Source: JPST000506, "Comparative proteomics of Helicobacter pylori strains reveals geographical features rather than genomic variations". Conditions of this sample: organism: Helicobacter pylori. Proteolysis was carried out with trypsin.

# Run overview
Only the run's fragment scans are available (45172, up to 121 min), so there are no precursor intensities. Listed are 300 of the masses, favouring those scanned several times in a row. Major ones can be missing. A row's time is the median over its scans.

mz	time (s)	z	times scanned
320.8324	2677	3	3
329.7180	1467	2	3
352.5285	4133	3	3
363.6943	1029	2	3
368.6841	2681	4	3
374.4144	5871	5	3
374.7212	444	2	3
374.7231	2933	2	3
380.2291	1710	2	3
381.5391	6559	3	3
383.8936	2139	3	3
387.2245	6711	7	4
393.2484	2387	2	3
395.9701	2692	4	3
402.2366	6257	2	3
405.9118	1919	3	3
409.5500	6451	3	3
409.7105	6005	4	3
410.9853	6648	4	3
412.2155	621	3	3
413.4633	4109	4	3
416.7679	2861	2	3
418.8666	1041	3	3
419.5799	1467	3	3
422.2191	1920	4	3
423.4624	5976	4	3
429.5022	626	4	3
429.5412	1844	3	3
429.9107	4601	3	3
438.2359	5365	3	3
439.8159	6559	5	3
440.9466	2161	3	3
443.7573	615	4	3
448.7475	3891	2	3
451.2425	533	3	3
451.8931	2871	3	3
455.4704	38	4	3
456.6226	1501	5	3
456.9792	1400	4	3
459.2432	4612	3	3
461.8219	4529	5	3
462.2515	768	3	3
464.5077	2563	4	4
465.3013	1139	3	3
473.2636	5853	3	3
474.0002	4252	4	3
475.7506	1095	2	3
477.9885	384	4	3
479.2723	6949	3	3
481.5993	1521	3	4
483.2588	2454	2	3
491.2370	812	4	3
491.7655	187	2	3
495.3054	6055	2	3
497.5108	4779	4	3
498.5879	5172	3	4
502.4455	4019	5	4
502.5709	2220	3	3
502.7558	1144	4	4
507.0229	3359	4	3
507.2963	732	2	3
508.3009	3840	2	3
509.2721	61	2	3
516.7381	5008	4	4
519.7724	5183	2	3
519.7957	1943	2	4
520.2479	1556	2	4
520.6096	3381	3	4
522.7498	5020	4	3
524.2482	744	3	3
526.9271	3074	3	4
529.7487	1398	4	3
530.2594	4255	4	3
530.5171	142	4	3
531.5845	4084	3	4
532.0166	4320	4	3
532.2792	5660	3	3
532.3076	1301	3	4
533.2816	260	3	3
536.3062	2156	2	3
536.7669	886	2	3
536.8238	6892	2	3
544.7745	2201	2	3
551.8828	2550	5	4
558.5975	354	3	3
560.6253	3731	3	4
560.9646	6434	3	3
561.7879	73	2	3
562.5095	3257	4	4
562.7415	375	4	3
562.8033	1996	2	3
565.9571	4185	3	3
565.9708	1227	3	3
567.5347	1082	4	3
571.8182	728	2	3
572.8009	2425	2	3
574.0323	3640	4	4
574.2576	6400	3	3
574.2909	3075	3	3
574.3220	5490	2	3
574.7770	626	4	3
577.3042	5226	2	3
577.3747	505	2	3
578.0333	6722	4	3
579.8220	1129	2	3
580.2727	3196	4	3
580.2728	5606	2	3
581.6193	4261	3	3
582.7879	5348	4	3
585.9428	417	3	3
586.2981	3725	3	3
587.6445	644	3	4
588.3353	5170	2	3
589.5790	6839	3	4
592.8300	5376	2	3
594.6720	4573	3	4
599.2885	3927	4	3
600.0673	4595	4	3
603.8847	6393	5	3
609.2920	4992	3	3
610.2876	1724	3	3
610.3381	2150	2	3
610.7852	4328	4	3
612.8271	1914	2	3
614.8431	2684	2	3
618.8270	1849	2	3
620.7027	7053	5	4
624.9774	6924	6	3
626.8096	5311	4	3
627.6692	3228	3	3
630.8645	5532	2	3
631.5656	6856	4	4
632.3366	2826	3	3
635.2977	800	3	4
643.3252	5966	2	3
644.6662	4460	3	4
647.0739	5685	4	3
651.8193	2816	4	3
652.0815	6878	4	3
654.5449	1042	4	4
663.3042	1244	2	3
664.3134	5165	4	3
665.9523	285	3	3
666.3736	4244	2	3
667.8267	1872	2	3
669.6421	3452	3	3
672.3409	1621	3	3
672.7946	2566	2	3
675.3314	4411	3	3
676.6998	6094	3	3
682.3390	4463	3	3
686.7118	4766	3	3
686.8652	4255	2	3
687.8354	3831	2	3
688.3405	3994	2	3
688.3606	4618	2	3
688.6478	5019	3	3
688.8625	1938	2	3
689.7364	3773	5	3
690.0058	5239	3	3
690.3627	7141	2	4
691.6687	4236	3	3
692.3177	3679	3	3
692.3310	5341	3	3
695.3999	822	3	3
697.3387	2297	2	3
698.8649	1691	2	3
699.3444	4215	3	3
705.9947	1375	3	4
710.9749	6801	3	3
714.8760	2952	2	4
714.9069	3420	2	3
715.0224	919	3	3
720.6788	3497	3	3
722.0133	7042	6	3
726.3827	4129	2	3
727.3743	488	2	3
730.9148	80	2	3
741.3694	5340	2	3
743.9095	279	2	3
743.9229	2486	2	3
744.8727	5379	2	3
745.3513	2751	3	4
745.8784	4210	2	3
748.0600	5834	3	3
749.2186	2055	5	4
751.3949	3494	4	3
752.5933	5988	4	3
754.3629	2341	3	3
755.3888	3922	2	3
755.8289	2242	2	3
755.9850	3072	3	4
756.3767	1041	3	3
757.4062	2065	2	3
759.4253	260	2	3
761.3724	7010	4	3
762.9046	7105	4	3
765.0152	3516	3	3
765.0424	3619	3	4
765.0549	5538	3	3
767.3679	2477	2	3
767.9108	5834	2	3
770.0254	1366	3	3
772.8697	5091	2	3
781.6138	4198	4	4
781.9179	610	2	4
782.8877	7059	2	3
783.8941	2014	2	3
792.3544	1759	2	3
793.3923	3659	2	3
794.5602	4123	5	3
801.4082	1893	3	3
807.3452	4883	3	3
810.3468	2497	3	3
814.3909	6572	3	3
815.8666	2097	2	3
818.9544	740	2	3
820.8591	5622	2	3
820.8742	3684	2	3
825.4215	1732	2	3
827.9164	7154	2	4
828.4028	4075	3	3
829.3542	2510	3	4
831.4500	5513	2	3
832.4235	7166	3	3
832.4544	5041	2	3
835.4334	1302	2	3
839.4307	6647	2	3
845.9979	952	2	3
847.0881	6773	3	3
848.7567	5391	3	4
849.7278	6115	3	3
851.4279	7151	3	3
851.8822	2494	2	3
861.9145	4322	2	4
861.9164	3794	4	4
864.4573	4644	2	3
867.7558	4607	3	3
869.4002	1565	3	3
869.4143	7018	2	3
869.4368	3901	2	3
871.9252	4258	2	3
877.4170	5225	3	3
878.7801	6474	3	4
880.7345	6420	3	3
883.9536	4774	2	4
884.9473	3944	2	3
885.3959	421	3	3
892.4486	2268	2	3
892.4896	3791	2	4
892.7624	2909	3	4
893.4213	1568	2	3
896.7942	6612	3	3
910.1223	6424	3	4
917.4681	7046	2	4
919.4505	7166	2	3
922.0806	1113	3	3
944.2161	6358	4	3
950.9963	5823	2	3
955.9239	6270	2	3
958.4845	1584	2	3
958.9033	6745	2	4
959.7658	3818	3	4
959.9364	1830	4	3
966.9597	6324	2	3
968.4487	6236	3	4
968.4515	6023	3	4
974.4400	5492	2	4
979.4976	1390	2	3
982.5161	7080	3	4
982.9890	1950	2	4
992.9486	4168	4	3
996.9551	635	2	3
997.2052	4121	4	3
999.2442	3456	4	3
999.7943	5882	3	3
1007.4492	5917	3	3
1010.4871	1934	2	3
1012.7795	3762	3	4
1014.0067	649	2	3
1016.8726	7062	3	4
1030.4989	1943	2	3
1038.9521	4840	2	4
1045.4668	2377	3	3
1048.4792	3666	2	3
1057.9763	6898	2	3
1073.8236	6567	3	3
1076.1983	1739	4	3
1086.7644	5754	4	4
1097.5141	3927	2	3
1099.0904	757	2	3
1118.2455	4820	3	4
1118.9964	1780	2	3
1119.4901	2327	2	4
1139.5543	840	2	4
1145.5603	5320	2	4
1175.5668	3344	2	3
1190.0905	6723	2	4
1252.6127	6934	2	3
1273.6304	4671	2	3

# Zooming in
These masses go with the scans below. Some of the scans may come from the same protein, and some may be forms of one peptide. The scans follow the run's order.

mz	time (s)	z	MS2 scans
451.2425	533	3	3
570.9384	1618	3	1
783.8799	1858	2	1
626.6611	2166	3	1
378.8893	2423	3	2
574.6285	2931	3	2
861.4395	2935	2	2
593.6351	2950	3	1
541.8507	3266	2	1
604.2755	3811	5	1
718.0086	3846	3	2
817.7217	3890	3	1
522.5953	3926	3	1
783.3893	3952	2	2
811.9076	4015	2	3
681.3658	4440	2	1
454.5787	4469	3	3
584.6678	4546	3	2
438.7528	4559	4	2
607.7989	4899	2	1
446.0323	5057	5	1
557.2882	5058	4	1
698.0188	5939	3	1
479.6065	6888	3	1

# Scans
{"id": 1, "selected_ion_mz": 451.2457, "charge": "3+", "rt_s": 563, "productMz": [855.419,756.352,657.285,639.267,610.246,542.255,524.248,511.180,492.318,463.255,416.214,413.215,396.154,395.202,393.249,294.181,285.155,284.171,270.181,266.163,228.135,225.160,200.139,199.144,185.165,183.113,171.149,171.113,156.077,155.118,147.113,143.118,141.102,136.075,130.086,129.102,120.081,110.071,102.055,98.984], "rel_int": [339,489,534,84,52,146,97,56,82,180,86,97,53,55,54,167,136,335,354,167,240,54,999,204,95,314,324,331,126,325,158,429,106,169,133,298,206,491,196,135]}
Assigned peaks: {"147.11": "y1 +K", "284.17": "y2 +H", "413.22": "y3 +E", "542.26": "y4 +E", "657.29": "y5 +D", "756.35": "y6 +V", "855.42": "y7 +V", "228.14": "b2 +NL", "285.16": "b3 +G", "129.10": "y1-H2O", "130.09": "y1-NH3", "266.16": "y2-H2O", "395.20": "y3-H2O", "524.25": "y4-H2O", "639.27": "y5-H2O", "200.14": "a2", "143.12": "int LG-CO", "171.11": "int LG", "171.15": "int VV-CO", "199.14": "int VV", "270.18": "int GLV", "396.15": "int EEH", "511.18": "int DEEH", "102.06": "imm(E)", "110.07": "imm(H)"}
Proposed peptide: NLGLVVVDEEHK (near certain)

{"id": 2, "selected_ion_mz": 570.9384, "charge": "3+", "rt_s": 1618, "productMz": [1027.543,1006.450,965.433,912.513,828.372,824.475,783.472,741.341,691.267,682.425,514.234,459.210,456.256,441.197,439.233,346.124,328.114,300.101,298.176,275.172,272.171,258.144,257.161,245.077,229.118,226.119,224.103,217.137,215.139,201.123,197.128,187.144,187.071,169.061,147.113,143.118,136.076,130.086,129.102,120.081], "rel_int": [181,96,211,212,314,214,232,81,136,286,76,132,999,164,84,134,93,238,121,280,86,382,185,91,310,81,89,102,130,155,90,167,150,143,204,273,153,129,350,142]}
Assigned peaks: {"147.11": "y1 +K", "275.17": "y2 +Q", "741.34": "y6", "828.37": "y7 +S", "965.43": "y8 +H", "187.07": "b2 +EG", "129.10": "y1-H2O", "130.09": "y1-NH3", "257.16": "y2-H2O", "258.14": "y2-NH3", "169.06": "b2-H2O", "300.10": "b3-H2O", "514.23": "b5-H2O", "439.23": "int TIHS", "136.08": "imm(Y)"}
Proposed peptide: EGMLTTIHSYTSDQK (very likely)
Further peaks fit a co-eluting peptide: IDETLLPSPR, charge 2, m/z 570.82; its peaks: b2 229.12, y2 272.17, y4 456.26, b4 459.21, y6 682.43, y7 783.47, y8 912.51, y9 1027.54

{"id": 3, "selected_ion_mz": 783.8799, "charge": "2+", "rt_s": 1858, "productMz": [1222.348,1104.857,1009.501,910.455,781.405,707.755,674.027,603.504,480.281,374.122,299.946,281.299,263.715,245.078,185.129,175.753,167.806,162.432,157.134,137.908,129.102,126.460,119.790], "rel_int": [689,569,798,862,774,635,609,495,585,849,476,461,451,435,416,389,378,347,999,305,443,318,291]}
Assigned peaks: {"480.28": "y4", "781.41": "y7 +SVN[Deamidated]", "910.46": "y8 +E", "1009.50": "y9 +V", "185.13": "b2 +LA", "129.10": "y1-H2O", "157.13": "a2", "374.12": "int DEE"}
Proposed peptide: LADEEVESVN[Deamidated]SFVK (very likely)

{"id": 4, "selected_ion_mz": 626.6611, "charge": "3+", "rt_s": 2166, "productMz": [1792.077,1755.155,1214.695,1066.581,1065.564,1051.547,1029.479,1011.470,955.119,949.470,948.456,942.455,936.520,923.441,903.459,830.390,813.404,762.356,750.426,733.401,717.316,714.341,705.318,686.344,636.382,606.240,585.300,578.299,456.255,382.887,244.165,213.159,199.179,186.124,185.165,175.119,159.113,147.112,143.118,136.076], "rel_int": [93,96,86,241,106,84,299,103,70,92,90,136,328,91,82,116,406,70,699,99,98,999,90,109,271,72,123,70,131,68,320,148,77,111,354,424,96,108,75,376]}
Assigned peaks: {"175.12": "y1 +R", "636.38": "y5", "750.43": "y6 +N", "936.52": "y8 +SV", "1065.56": "y9 +E", "456.26": "b4", "585.30": "b5 +E", "714.34": "b6 +E", "813.40": "b7 +V", "942.46": "b8 +E", "1029.48": "b9 +S", "733.40": "y6-NH3", "1011.47": "b9-H2O", "686.34": "a6"}
Proposed peptide: RLADEEVESVNSFVKR (near certain)

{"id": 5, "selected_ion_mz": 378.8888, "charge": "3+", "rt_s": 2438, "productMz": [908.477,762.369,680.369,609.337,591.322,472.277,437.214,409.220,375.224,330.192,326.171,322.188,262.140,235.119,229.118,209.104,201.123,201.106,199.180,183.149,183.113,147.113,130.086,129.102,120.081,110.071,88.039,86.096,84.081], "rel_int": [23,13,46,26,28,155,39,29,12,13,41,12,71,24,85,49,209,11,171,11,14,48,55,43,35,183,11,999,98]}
Assigned peaks: {"147.11": "y1 +K", "262.14": "y2 +D", "375.22": "y3 +L", "472.28": "y4 +P", "609.34": "y5 +H", "680.37": "y6 +A", "908.48": "y8 +DL", "129.10": "y1-H2O", "130.09": "y1-NH3", "591.32": "y5-H2O", "199.18": "a2", "201.12": "int ID-CO", "209.10": "int AH", "229.12": "int ID", "235.12": "int HP", "322.19": "int LAH", "326.17": "int PLD", "437.21": "int DLAH", "84.08": "imm(K-NH3)", "86.10": "imm(L/I)", "88.04": "imm(D)", "110.07": "imm(H)"}
Proposed peptide: LIDLAHPLDK (near certain)

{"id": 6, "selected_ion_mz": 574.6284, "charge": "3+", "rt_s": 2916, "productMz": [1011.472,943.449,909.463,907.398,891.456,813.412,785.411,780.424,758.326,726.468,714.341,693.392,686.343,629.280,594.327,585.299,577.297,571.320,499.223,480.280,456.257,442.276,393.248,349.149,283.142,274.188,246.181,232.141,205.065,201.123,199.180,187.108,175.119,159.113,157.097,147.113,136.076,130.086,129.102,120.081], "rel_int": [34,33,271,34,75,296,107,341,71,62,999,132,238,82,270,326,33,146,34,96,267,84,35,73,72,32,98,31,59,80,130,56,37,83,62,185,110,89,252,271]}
Against scan 4, the neutral mass is about 156.10 Da lighter. Shared peaks include that scan's b4, b5, b6 and b7. Moved by the same mass: that scan's y5 to 480.28 (y4 here), y6 to 594.33 (y5 here), y8 to 780.42 (y7 here), y9 to 909.46 (y8 here).
Assigned peaks: {"147.11": "y1 +K", "246.18": "y2 +V", "393.25": "y3 +F", "480.28": "y4 +S", "594.33": "y5 +N", "693.39": "y6 +V", "780.42": "y7 +S", "909.46": "y8 +E", "456.26": "b4", "585.30": "b5 +E", "714.34": "b6 +E", "813.41": "b7 +V", "129.10": "y1-H2O", "130.09": "y1-NH3", "577.30": "y5-NH3", "891.46": "y8-H2O", "1011.47": "b9-H2O", "686.34": "a6", "785.41": "a7", "159.11": "int SV-CO", "187.11": "int SV", "349.15": "int NSF", "120.08": "imm(F)"}
Proposed peptide: RLADEEVESVNSFVK (near certain)

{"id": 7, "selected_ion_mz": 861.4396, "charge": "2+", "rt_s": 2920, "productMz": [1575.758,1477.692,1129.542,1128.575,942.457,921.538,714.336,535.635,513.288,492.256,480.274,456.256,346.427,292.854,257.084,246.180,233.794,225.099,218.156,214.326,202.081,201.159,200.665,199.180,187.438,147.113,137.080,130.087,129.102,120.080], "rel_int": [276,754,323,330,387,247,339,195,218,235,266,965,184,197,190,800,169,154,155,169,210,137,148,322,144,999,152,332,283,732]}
The same neutral mass as scan 6, in a different charge state and at about the same time. The peaks in common include scan 6's b4, b6, y1, y2 and y4.
Assigned peaks: {"147.11": "y1 +K", "246.18": "y2 +V", "480.27": "y4 +SF", "456.26": "b4", "714.34": "b6 +EE", "942.46": "b8 +VE", "1128.58": "b10 +SV", "1575.76": "b14", "129.10": "y1-H2O", "130.09": "y1-NH3", "202.08": "int NS", "120.08": "imm(F)"}
Proposed peptide: RLADEEVESVNSFVK (near certain)

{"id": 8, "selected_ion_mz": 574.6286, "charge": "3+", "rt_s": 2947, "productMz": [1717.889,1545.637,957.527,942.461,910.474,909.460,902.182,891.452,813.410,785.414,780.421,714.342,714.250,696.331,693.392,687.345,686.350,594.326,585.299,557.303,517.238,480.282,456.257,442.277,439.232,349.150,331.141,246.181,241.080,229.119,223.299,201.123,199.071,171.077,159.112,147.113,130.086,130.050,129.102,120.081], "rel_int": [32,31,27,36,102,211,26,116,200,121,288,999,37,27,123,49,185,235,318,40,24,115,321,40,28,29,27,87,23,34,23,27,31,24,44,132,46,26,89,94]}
Same precursor as scan 6. Shared peaks include scan 6's b7, y1, y2, y4, y5, y6, y7 and y8.
Assigned peaks: {"147.11": "y1 +K", "246.18": "y2 +V", "480.28": "y4 +SF", "594.33": "y5 +N", "693.39": "y6 +V", "780.42": "y7 +S", "909.46": "y8 +E", "456.26": "b4", "585.30": "b5 +E", "714.34": "b6 +E", "813.41": "b7 +V", "942.46": "b8 +E", "129.10": "y1-H2O", "130.09": "y1-NH3", "891.45": "y8-H2O", "439.23": "b4-NH3", "696.33": "b6-H2O", "557.30": "a5", "686.35": "a6", "785.41": "a7", "201.12": "int EV-CO", "229.12": "int EV", "331.14": "int NSF-H2O", "349.15": "int NSF", "120.08": "imm(F)"}
Proposed peptide: RLADEEVESVNSFVK (near certain)

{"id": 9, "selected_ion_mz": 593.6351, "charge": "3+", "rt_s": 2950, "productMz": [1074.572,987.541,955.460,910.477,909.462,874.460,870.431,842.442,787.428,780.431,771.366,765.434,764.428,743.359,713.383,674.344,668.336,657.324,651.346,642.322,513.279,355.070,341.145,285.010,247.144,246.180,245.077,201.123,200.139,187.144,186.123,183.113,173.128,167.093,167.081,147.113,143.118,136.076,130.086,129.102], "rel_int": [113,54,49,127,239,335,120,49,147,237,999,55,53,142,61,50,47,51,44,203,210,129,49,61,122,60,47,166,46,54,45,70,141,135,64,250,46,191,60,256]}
Against scan 7, the neutral mass is about 57.02 Da heavier. Recurring here: scan 7's y1 and y2. Shifted by that mass: scan 7's b4 to 513.28, b6 to 771.37.
Assigned peaks: {"147.11": "y1 +K", "246.18": "y2 +V", "780.43": "y7", "909.46": "y8 +E", "513.28": "b4", "642.32": "b5 +E", "771.37": "b6 +E", "870.43": "b7 +V", "129.10": "y1-H2O", "130.09": "y1-NH3", "842.44": "a7", "245.08": "int DE", "247.14": "int FV"}
Proposed peptide: [Carbamidomethyl]-RLADEEVESVNSFVK (likely); or RLAD[Carbamidomethyl]EEVESVNSFVK (long shot)
Positional isomers that this scan does not fully resolve.

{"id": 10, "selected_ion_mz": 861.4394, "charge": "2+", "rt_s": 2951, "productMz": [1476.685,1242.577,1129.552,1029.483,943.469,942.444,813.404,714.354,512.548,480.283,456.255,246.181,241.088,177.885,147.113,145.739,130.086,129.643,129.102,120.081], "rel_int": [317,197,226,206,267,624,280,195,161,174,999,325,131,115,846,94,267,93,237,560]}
The same neutral mass as scan 8, at another charge and at about the same time. Recurring here: that scan's b4, b6, b7, b8, y1, y2 and y4.
Assigned peaks: {"147.11": "y1 +K", "246.18": "y2 +V", "480.28": "y4 +SF", "456.26": "b4", "714.35": "b6 +EE", "813.40": "b7 +V", "942.44": "b8 +E", "1029.48": "b9 +S", "1242.58": "b11 +VN", "1476.69": "b13 +SF", "129.10": "y1-H2O", "130.09": "y1-NH3", "120.08": "imm(F)"}
Proposed peptide: RLADEEVESVNSFVK (near certain)

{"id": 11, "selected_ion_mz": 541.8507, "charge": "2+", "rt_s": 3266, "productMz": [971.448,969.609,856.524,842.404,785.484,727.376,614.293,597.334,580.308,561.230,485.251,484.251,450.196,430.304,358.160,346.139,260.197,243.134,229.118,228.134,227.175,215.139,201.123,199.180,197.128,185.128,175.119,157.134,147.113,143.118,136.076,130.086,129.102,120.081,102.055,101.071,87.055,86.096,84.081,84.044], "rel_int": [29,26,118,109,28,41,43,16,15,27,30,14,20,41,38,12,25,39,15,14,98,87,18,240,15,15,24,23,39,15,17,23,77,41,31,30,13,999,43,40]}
Assigned peaks: {"147.11": "y1 +K", "260.20": "y2 +I", "430.30": "y4 +GI", "785.48": "y7 +NQL", "856.52": "y8 +A", "969.61": "y9 +L", "227.18": "b2 +IL", "129.10": "y1-H2O", "130.09": "y1-NH3", "199.18": "a2", "157.13": "int LA-CO", "185.13": "int LA", "84.04": "imm(Q-NH3)", "84.08": "imm(K-NH3)", "86.10": "imm(L/I)", "87.06": "imm(N)", "101.07": "imm(Q)"}
Proposed peptide: ILANQLGIIK (likely); or ILANQLGILK (long shot)
The sequence fits with Ile and with Leu.
Further peaks fit a co-eluting peptide: LEDIEFYR, charge 2, m/z 542.77; its peaks: y1 175.12, b2 243.13, b3 358.16, y3 485.25, y4 614.29, y5 727.38, y6 842.40, y7 971.45

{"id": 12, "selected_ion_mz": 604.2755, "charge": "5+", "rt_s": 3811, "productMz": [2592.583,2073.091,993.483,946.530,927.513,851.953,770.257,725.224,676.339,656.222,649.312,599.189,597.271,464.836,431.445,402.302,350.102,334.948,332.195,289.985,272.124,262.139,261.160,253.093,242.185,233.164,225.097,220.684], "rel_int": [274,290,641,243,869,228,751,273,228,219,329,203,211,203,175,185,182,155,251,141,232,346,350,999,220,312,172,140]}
Assigned peaks: no ion series assigned
Proposed peptide: no reliable match

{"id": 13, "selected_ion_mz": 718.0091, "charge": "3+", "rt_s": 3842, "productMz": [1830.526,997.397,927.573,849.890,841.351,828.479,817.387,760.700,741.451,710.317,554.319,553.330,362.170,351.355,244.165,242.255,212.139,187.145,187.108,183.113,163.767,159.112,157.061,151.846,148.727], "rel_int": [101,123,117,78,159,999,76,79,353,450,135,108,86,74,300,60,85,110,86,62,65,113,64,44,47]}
Assigned peaks: no ion series assigned
Proposed peptide: no reliable match

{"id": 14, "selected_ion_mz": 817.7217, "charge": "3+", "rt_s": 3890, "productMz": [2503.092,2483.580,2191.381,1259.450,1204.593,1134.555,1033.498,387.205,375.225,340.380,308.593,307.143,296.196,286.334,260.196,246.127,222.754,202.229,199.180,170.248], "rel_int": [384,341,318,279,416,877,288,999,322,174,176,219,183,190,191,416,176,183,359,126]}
Assigned peaks: no ion series assigned
Proposed peptide: unidentified

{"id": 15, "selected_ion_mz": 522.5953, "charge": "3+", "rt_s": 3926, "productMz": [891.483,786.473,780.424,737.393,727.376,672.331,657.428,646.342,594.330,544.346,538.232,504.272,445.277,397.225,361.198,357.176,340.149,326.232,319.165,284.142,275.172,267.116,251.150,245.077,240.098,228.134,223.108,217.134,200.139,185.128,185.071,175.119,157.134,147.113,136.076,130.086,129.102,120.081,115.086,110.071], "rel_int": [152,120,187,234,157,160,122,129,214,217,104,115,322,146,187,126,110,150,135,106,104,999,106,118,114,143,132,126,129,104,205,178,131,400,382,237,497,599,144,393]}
Against scan 6, this peptide measures about 156.10 Da lighter. Recurring here: scan 6's y1, y5 and y7.
Assigned peaks: {"147.11": "y1 +K", "594.33": "y5", "780.42": "y7 +SV", "185.13": "b2 +LA", "129.10": "y1-H2O", "130.09": "y1-NH3", "157.13": "a2", "120.08": "imm(F)"}
Proposed peptide: LADEEVESVNSFVK (very likely)

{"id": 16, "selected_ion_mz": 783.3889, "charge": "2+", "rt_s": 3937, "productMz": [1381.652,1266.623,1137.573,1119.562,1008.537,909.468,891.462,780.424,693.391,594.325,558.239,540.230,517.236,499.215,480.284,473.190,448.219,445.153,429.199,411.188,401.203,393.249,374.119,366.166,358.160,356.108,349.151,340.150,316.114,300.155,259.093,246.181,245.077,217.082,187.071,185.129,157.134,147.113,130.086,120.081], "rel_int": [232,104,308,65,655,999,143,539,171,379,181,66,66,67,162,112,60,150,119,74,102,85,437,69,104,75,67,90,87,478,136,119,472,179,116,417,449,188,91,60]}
The same neutral mass as scan 15, in a different charge state and at about the same time. Recurring here: that scan's b2, y1, y5 and y7.
Assigned peaks: {"147.11": "y1 +K", "246.18": "y2 +V", "393.25": "y3 +F", "480.28": "y4 +S", "594.33": "y5 +N", "693.39": "y6 +V", "780.42": "y7 +S", "909.47": "y8 +E", "1008.54": "y9 +V", "1137.57": "y10 +E", "1266.62": "y11 +E", "1381.65": "y12 +D", "185.13": "b2 +LA", "300.16": "b3 +D", "429.20": "b4 +E", "558.24": "b5 +E", "130.09": "y1-NH3", "891.46": "y8-H2O", "1119.56": "y10-H2O", "411.19": "b4-H2O", "540.23": "b5-H2O", "157.13": "a2", "401.20": "a4", "187.07": "int AD", "217.08": "int ES", "245.08": "int DE", "259.09": "int EE", "316.11": "int ADE", "340.15": "int EEV-H2O", "349.15": "int NSF", "356.11": "int DEE-H2O", "358.16": "int EEV", "374.12": "int DEE", "448.22": "int VNSF", "473.19": "int DEEV", "120.08": "imm(F)"}
Proposed peptide: LADEEVESVNSFVK (near certain)

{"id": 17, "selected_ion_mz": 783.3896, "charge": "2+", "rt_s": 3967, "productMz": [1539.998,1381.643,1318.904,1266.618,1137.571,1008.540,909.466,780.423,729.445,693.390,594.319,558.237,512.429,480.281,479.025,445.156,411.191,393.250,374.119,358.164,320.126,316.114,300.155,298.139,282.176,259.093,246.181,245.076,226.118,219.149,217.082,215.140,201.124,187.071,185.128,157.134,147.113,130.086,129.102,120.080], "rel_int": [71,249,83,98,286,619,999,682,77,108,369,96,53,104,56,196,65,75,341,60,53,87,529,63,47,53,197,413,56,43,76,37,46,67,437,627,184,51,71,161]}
The same neutral mass as scan 15, in a different charge state. Shared peaks include that scan's b2, y1, y5 and y7.
Assigned peaks: {"147.11": "y1 +K", "246.18": "y2 +V", "393.25": "y3 +F", "480.28": "y4 +S", "594.32": "y5 +N", "693.39": "y6 +V", "780.42": "y7 +S", "909.47": "y8 +E", "1008.54": "y9 +V", "1137.57": "y10 +E", "1266.62": "y11 +E", "1381.64": "y12 +D", "185.13": "b2 +LA", "300.16": "b3 +D", "558.24": "b5 +EE", "129.10": "y1-H2O", "130.09": "y1-NH3", "411.19": "b4-H2O", "157.13": "a2", "187.07": "int AD", "217.08": "int ES", "245.08": "int DE", "259.09": "int EE", "316.11": "int ADE", "374.12": "int DEE", "445.16": "int ADEE", "120.08": "imm(F)"}
Proposed peptide: LADEEVESVNSFVK (near certain)

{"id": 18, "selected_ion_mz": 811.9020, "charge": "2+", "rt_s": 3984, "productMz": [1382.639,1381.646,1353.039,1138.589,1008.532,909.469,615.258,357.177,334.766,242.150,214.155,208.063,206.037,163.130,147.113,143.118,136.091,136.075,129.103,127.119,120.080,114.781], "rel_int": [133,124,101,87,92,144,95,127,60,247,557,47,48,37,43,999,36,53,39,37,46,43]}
Assigned peaks: {"147.11": "y1 +K", "909.47": "y8", "1008.53": "y9 +V", "1381.65": "y12 +DEE", "242.15": "b2 +[Carbamidomethyl]-LA", "357.18": "b3 +D", "615.26": "b5 +EE", "129.10": "y1-H2O", "143.12": "a1", "214.16": "a2", "120.08": "imm(F)", "1382.64": "y12 isotope"}
Proposed peptide: [Carbamidomethyl]-LADEEVESVNSFVK (long shot)

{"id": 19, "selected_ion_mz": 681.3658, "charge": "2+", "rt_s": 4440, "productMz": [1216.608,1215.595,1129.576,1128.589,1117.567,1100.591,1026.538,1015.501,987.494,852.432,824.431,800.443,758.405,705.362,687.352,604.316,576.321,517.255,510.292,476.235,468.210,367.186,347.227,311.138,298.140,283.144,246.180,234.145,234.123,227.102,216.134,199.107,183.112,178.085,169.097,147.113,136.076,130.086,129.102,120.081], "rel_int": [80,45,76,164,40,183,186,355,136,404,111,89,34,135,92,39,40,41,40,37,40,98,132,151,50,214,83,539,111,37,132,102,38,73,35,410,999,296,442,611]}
Assigned peaks: {"147.11": "y1 +K", "234.15": "y2 +S", "347.23": "y3 +L", "510.29": "y4 +Y", "758.41": "y6 +TF", "604.32": "b5", "705.36": "b6 +T", "852.43": "b7 +F", "1015.50": "b8 +Y", "1128.59": "b9 +L", "1215.60": "b10 +S", "129.10": "y1-H2O", "130.09": "y1-NH3", "216.13": "y2-H2O", "687.35": "b6-H2O", "576.32": "a5", "987.49": "a8", "1100.59": "a9", "283.14": "int FY-CO", "311.14": "int FY", "120.08": "imm(F)", "136.08": "imm(Y)"}
Proposed peptide: RNFSVTFYLSK (near certain)

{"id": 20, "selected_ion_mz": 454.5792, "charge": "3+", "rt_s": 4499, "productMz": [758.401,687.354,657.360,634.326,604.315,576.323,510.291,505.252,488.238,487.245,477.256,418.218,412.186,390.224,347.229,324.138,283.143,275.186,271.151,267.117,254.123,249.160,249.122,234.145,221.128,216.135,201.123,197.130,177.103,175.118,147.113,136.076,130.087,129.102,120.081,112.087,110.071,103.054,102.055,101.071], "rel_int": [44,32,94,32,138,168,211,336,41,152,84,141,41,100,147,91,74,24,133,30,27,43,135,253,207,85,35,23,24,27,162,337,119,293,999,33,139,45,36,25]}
The same neutral mass as scan 19, at another charge. The peaks in common include scan 19's b5, y1, y2, y3, y4 and y6.
Assigned peaks: {"147.11": "y1 +K", "234.15": "y2 +S", "347.23": "y3 +L", "510.29": "y4 +Y", "657.36": "y5 +F", "758.40": "y6 +T", "271.15": "b2 +RN", "418.22": "b3 +F", "505.25": "b4 +S", "604.32": "b5 +V", "129.10": "y1-H2O", "130.09": "y1-NH3", "216.14": "y2-H2O", "254.12": "b2-NH3", "487.25": "b4-H2O", "687.35": "b6-H2O", "390.22": "a3", "477.26": "a4", "576.32": "a5", "201.12": "int VT", "221.13": "int TF-CO", "249.12": "int TF", "412.19": "int TFY", "112.09": "imm(R-NH3)", "120.08": "imm(F)", "136.08": "imm(Y)"}
Proposed peptide: RNFSVTFYLSK (near certain)

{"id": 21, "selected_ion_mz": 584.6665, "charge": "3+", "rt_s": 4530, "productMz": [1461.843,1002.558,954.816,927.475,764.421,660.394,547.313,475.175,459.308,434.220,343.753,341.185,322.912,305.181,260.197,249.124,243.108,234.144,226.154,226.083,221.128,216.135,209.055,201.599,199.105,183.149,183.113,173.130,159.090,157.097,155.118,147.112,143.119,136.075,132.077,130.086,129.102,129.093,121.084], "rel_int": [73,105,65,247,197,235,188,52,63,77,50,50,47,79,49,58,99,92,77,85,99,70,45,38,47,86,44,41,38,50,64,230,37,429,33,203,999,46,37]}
Assigned peaks: {"147.11": "y1 +K", "234.14": "y2 +S", "305.18": "y3 +A", "434.22": "y4 +E", "547.31": "y5 +I", "660.39": "y6 +L", "1002.56": "y9 +NDL", "129.10": "y1-H2O", "130.09": "y1-NH3", "216.14": "y2-H2O", "183.11": "b2-NH3"}
Proposed peptide: KAPKDPINDLLIEASK (very likely)

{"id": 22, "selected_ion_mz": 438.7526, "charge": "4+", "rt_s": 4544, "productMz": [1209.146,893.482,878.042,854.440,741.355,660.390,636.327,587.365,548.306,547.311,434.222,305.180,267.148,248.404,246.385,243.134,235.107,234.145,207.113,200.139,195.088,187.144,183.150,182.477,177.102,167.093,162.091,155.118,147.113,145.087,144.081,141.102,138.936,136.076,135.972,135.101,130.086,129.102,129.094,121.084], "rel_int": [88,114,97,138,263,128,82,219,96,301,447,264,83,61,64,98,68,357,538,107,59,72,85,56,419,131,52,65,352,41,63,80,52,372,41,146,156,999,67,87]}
The same neutral mass as scan 21, in a different charge state and at about the same time. Recurring here: scan 21's y1, y2, y3, y4, y5 and y6.
Assigned peaks: {"147.11": "y1 +K", "234.15": "y2 +S", "305.18": "y3 +A", "434.22": "y4 +E", "547.31": "y5 +I", "660.39": "y6 +L", "200.14": "b2 +KA", "129.10": "y1-H2O", "130.09": "y1-NH3"}
Proposed peptide: KAPKDPINDLLIEASK (very likely)

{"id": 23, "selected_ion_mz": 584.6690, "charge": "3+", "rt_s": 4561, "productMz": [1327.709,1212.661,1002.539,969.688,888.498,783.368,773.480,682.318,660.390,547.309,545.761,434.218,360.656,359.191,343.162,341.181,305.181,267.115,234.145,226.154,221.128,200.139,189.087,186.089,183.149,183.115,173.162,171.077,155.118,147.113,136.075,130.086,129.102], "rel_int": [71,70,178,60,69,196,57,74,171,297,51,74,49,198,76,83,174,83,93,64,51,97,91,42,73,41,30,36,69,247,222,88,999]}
The same neutral mass as scan 22, in a different charge state and at about the same time. Recurring here: that scan's b2, y1, y2, y3, y4, y5 and y6.
Assigned peaks: {"147.11": "y1 +K", "234.15": "y2 +S", "305.18": "y3 +A", "434.22": "y4 +E", "547.31": "y5 +I", "660.39": "y6 +L", "773.48": "y7 +L", "888.50": "y8 +D", "1002.54": "y9 +N", "1212.66": "y11 +PI", "1327.71": "y12 +D", "200.14": "b2 +KA", "129.10": "y1-H2O", "130.09": "y1-NH3", "183.12": "b2-NH3", "226.15": "int PK", "341.18": "int PKD", "343.16": "int IND"}
Proposed peptide: KAPKDPINDLLIEASK (near certain)

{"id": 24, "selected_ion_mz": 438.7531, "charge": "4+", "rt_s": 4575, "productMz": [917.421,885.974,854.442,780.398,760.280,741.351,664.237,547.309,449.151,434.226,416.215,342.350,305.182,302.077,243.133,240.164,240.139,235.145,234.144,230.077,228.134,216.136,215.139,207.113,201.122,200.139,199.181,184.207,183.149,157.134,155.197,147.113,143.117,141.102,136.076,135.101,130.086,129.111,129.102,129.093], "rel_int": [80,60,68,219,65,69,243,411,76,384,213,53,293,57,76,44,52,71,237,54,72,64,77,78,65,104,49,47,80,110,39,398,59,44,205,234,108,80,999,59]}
The same neutral mass as scan 23, at another charge and at about the same time. Recurring here: scan 23's b2, y1, y2, y3, y4 and y5.
Assigned peaks: {"147.11": "y1 +K", "234.14": "y2 +S", "305.18": "y3 +A", "434.23": "y4 +E", "547.31": "y5 +I", "200.14": "b2 +KA", "129.10": "y1-H2O", "130.09": "y1-NH3", "216.14": "y2-H2O", "416.22": "y4-H2O"}
Proposed peptide: KAPKDPINDLLIEASK (very likely)

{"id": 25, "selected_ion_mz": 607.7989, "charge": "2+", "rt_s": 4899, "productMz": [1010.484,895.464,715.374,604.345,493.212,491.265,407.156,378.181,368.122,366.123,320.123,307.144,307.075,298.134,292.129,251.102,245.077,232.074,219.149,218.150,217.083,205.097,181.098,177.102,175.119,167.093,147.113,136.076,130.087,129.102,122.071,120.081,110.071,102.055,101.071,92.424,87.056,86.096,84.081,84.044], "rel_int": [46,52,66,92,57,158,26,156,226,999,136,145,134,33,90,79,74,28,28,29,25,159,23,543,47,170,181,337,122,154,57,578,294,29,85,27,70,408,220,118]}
Assigned peaks: {"147.11": "y1 +K", "307.14": "y2 +C[Carbamidomethyl]", "378.18": "y3 +A", "491.27": "y4 +L", "604.35": "y5 +I", "895.46": "y7 +YQ", "205.10": "b2 +GF", "320.12": "b3 +D", "129.10": "y1-H2O", "130.09": "y1-NH3", "715.37": "y6-NH3", "177.10": "a2", "292.13": "a3", "232.07": "int AC[Carbamidomethyl]", "407.16": "int DYQ", "84.04": "imm(Q-NH3)", "84.08": "imm(K-NH3)", "86.10": "imm(L/I)", "101.07": "imm(Q)", "120.08": "imm(F)", "136.08": "imm(Y)"}
Proposed peptide: GFDYQILAC[Carbamidomethyl]K (likely); or GFDYQIIAC[Carbamidomethyl]K (long shot)
The sequence fits with Ile and with Leu.

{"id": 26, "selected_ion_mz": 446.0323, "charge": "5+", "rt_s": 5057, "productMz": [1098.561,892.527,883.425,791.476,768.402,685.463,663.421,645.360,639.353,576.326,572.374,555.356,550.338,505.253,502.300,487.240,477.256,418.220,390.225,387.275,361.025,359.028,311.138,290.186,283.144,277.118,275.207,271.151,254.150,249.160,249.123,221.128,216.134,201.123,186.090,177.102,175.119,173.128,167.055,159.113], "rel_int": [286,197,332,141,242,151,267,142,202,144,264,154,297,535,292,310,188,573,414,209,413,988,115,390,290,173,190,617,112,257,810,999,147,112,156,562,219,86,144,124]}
Relative to scan 20, this peptide measures about 864.41 Da heavier. Shared peaks include that scan's b2, b3 and b4. Shifted by that mass: that scan's y2 to 1098.56 (y9 here).
Assigned peaks: {"175.12": "y1 +R", "387.28": "y3 +VL", "502.30": "y4 +D", "639.35": "y5 +H", "768.40": "y6 +E", "883.43": "y7 +D", "1098.56": "y9 +SK", "271.15": "b2 +RN", "418.22": "b3 +F", "505.25": "b4 +S", "487.24": "b4-H2O", "390.23": "a3", "477.26": "a4"}
Proposed peptide: RNFSVTFYLSKDEHDVLR (near certain)

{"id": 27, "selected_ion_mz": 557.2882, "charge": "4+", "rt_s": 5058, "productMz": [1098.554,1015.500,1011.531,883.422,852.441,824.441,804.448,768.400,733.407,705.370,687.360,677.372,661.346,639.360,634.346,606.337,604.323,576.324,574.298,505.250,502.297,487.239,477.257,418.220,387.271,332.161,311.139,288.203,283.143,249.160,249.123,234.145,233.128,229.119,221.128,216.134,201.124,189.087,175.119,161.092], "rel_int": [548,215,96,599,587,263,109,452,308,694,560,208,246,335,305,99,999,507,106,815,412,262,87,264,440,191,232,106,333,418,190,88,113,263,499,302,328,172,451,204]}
The same neutral mass as scan 26, in a different charge state and at about the same time. The peaks in common include scan 26's b4, y1, y3, y4, y5, y6, y7 and y9.
Assigned peaks: {"175.12": "y1 +R", "288.20": "y2 +L", "387.27": "y3 +V", "502.30": "y4 +D", "639.36": "y5 +H", "768.40": "y6 +E", "883.42": "y7 +D", "1011.53": "y8 +K", "1098.55": "y9 +S", "418.22": "b3 +RNF", "505.25": "b4 +S", "604.32": "b5 +V", "705.37": "b6 +T", "852.44": "b7 +F", "1015.50": "b8 +Y", "487.24": "b4-H2O", "687.36": "b6-H2O", "477.26": "a4", "576.32": "a5", "677.37": "a6", "824.44": "a7", "201.12": "int VT", "216.13": "int SK", "221.13": "int TF-CO", "249.12": "int TF", "283.14": "int FY-CO", "311.14": "int FY"}
Proposed peptide: RNFSVTFYLSKDEHDVLR (near certain)

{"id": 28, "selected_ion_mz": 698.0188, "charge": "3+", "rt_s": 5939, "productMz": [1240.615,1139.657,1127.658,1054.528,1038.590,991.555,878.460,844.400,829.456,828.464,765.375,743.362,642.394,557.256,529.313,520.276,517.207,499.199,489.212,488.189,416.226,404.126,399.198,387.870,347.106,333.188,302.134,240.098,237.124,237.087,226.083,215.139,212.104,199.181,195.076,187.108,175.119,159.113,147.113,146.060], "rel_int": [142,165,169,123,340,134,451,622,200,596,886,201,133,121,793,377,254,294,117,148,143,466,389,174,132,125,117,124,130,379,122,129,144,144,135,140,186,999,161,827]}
Assigned peaks: no ion series assigned
Proposed peptide: not identified

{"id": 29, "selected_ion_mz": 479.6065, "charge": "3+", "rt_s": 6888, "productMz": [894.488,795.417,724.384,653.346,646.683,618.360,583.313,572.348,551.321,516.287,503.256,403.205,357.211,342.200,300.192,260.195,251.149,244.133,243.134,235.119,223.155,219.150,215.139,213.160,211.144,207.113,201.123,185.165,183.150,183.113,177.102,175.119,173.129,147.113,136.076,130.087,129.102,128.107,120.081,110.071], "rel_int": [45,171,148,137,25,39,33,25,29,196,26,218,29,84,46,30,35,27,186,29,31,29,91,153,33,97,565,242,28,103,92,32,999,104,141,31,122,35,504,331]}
Assigned peaks: no ion series assigned
Proposed peptide: not identified
Some peaks fit a peptide that may have been co-isolated: SLVLEVAAHLGGNR, charge 3, m/z 479.27; its peaks: y1 175.12, b2 201.12, b3 300.19, y4 403.21, y5 516.29, y6 653.35, y7 724.38, y8 795.42, y9 894.49

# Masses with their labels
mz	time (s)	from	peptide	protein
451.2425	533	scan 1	NLGLVVVDEEHK	mfd
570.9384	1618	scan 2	EGMLTTIHSYTSDQK	gapA
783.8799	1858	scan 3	LADEEVESVN[Deamidated]SFVK	Ribbon-helix-helix domain-containing protein (A0A0B2DP82)
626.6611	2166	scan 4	RLADEEVESVNSFVKR	Ribbon-helix-helix domain-containing protein (A0A0B2DP82)
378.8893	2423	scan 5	LIDLAHPLDK	gapA
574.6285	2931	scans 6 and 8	RLADEEVESVNSFVK	Ribbon-helix-helix domain-containing protein (A0A0B2DP82)
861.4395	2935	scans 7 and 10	RLADEEVESVNSFVK	Ribbon-helix-helix domain-containing protein (A0A0B2DP82)
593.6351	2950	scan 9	[Carbamidomethyl]-RLADEEVESVNSFVK (uncertain)	Ribbon-helix-helix domain-containing protein (A0A0B2DP82), if the peptide is right
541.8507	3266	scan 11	ILANQLGIIK (I or L uncertain)	mfd
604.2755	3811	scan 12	unassigned	-
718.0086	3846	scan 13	unassigned	-
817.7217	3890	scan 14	unassigned	-
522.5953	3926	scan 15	LADEEVESVNSFVK	Ribbon-helix-helix domain-containing protein (A0A0B2DP82)
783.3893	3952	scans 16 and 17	LADEEVESVNSFVK	Ribbon-helix-helix domain-containing protein (A0A0B2DP82)
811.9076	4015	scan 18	[Carbamidomethyl]-LADEEVESVNSFVK (only a guess)	Ribbon-helix-helix domain-containing protein (A0A0B2DP82), if the peptide is right
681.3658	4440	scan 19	RNFSVTFYLSK	Ribbon-helix-helix domain-containing protein (A0A0B2DP82)
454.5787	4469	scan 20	RNFSVTFYLSK	Ribbon-helix-helix domain-containing protein (A0A0B2DP82)
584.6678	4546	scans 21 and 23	KAPKDPINDLLIEASK	gapA
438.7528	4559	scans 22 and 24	KAPKDPINDLLIEASK	gapA
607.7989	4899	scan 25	GFDYQILAC[Carbamidomethyl]K (I or L uncertain)	mfd
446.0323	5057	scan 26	RNFSVTFYLSKDEHDVLR	Ribbon-helix-helix domain-containing protein (A0A0B2DP82)
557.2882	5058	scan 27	RNFSVTFYLSKDEHDVLR	Ribbon-helix-helix domain-containing protein (A0A0B2DP82)
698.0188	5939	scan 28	unassigned	-
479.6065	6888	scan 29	unassigned	-

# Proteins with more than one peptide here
- Scans 1, 11 and 25: 3 peptides of Transcription-repair-coupling factor (mfd, O26066). These scans cover residues 13-22, 602-613 and 943-952 of its 999 residues.
- Scans 2, 5, 21, 22, 23 and 24: 3 peptides of Glyceraldehyde-3-phosphate dehydrogenase (gapA, P55971). These scans cover residues 171-195 and 251-266 of its 332 residues.
- Scans 3, 4, 6, 7, 8, 10, 15, 16, 17, 19, 20, 26 and 27: 5 peptides of Ribbon-helix-helix domain-containing protein (C2R72_02080, A0A0B2DP82). These scans cover residues 22-55 of its 81 residues. Scans 9 and 18 may belong here too.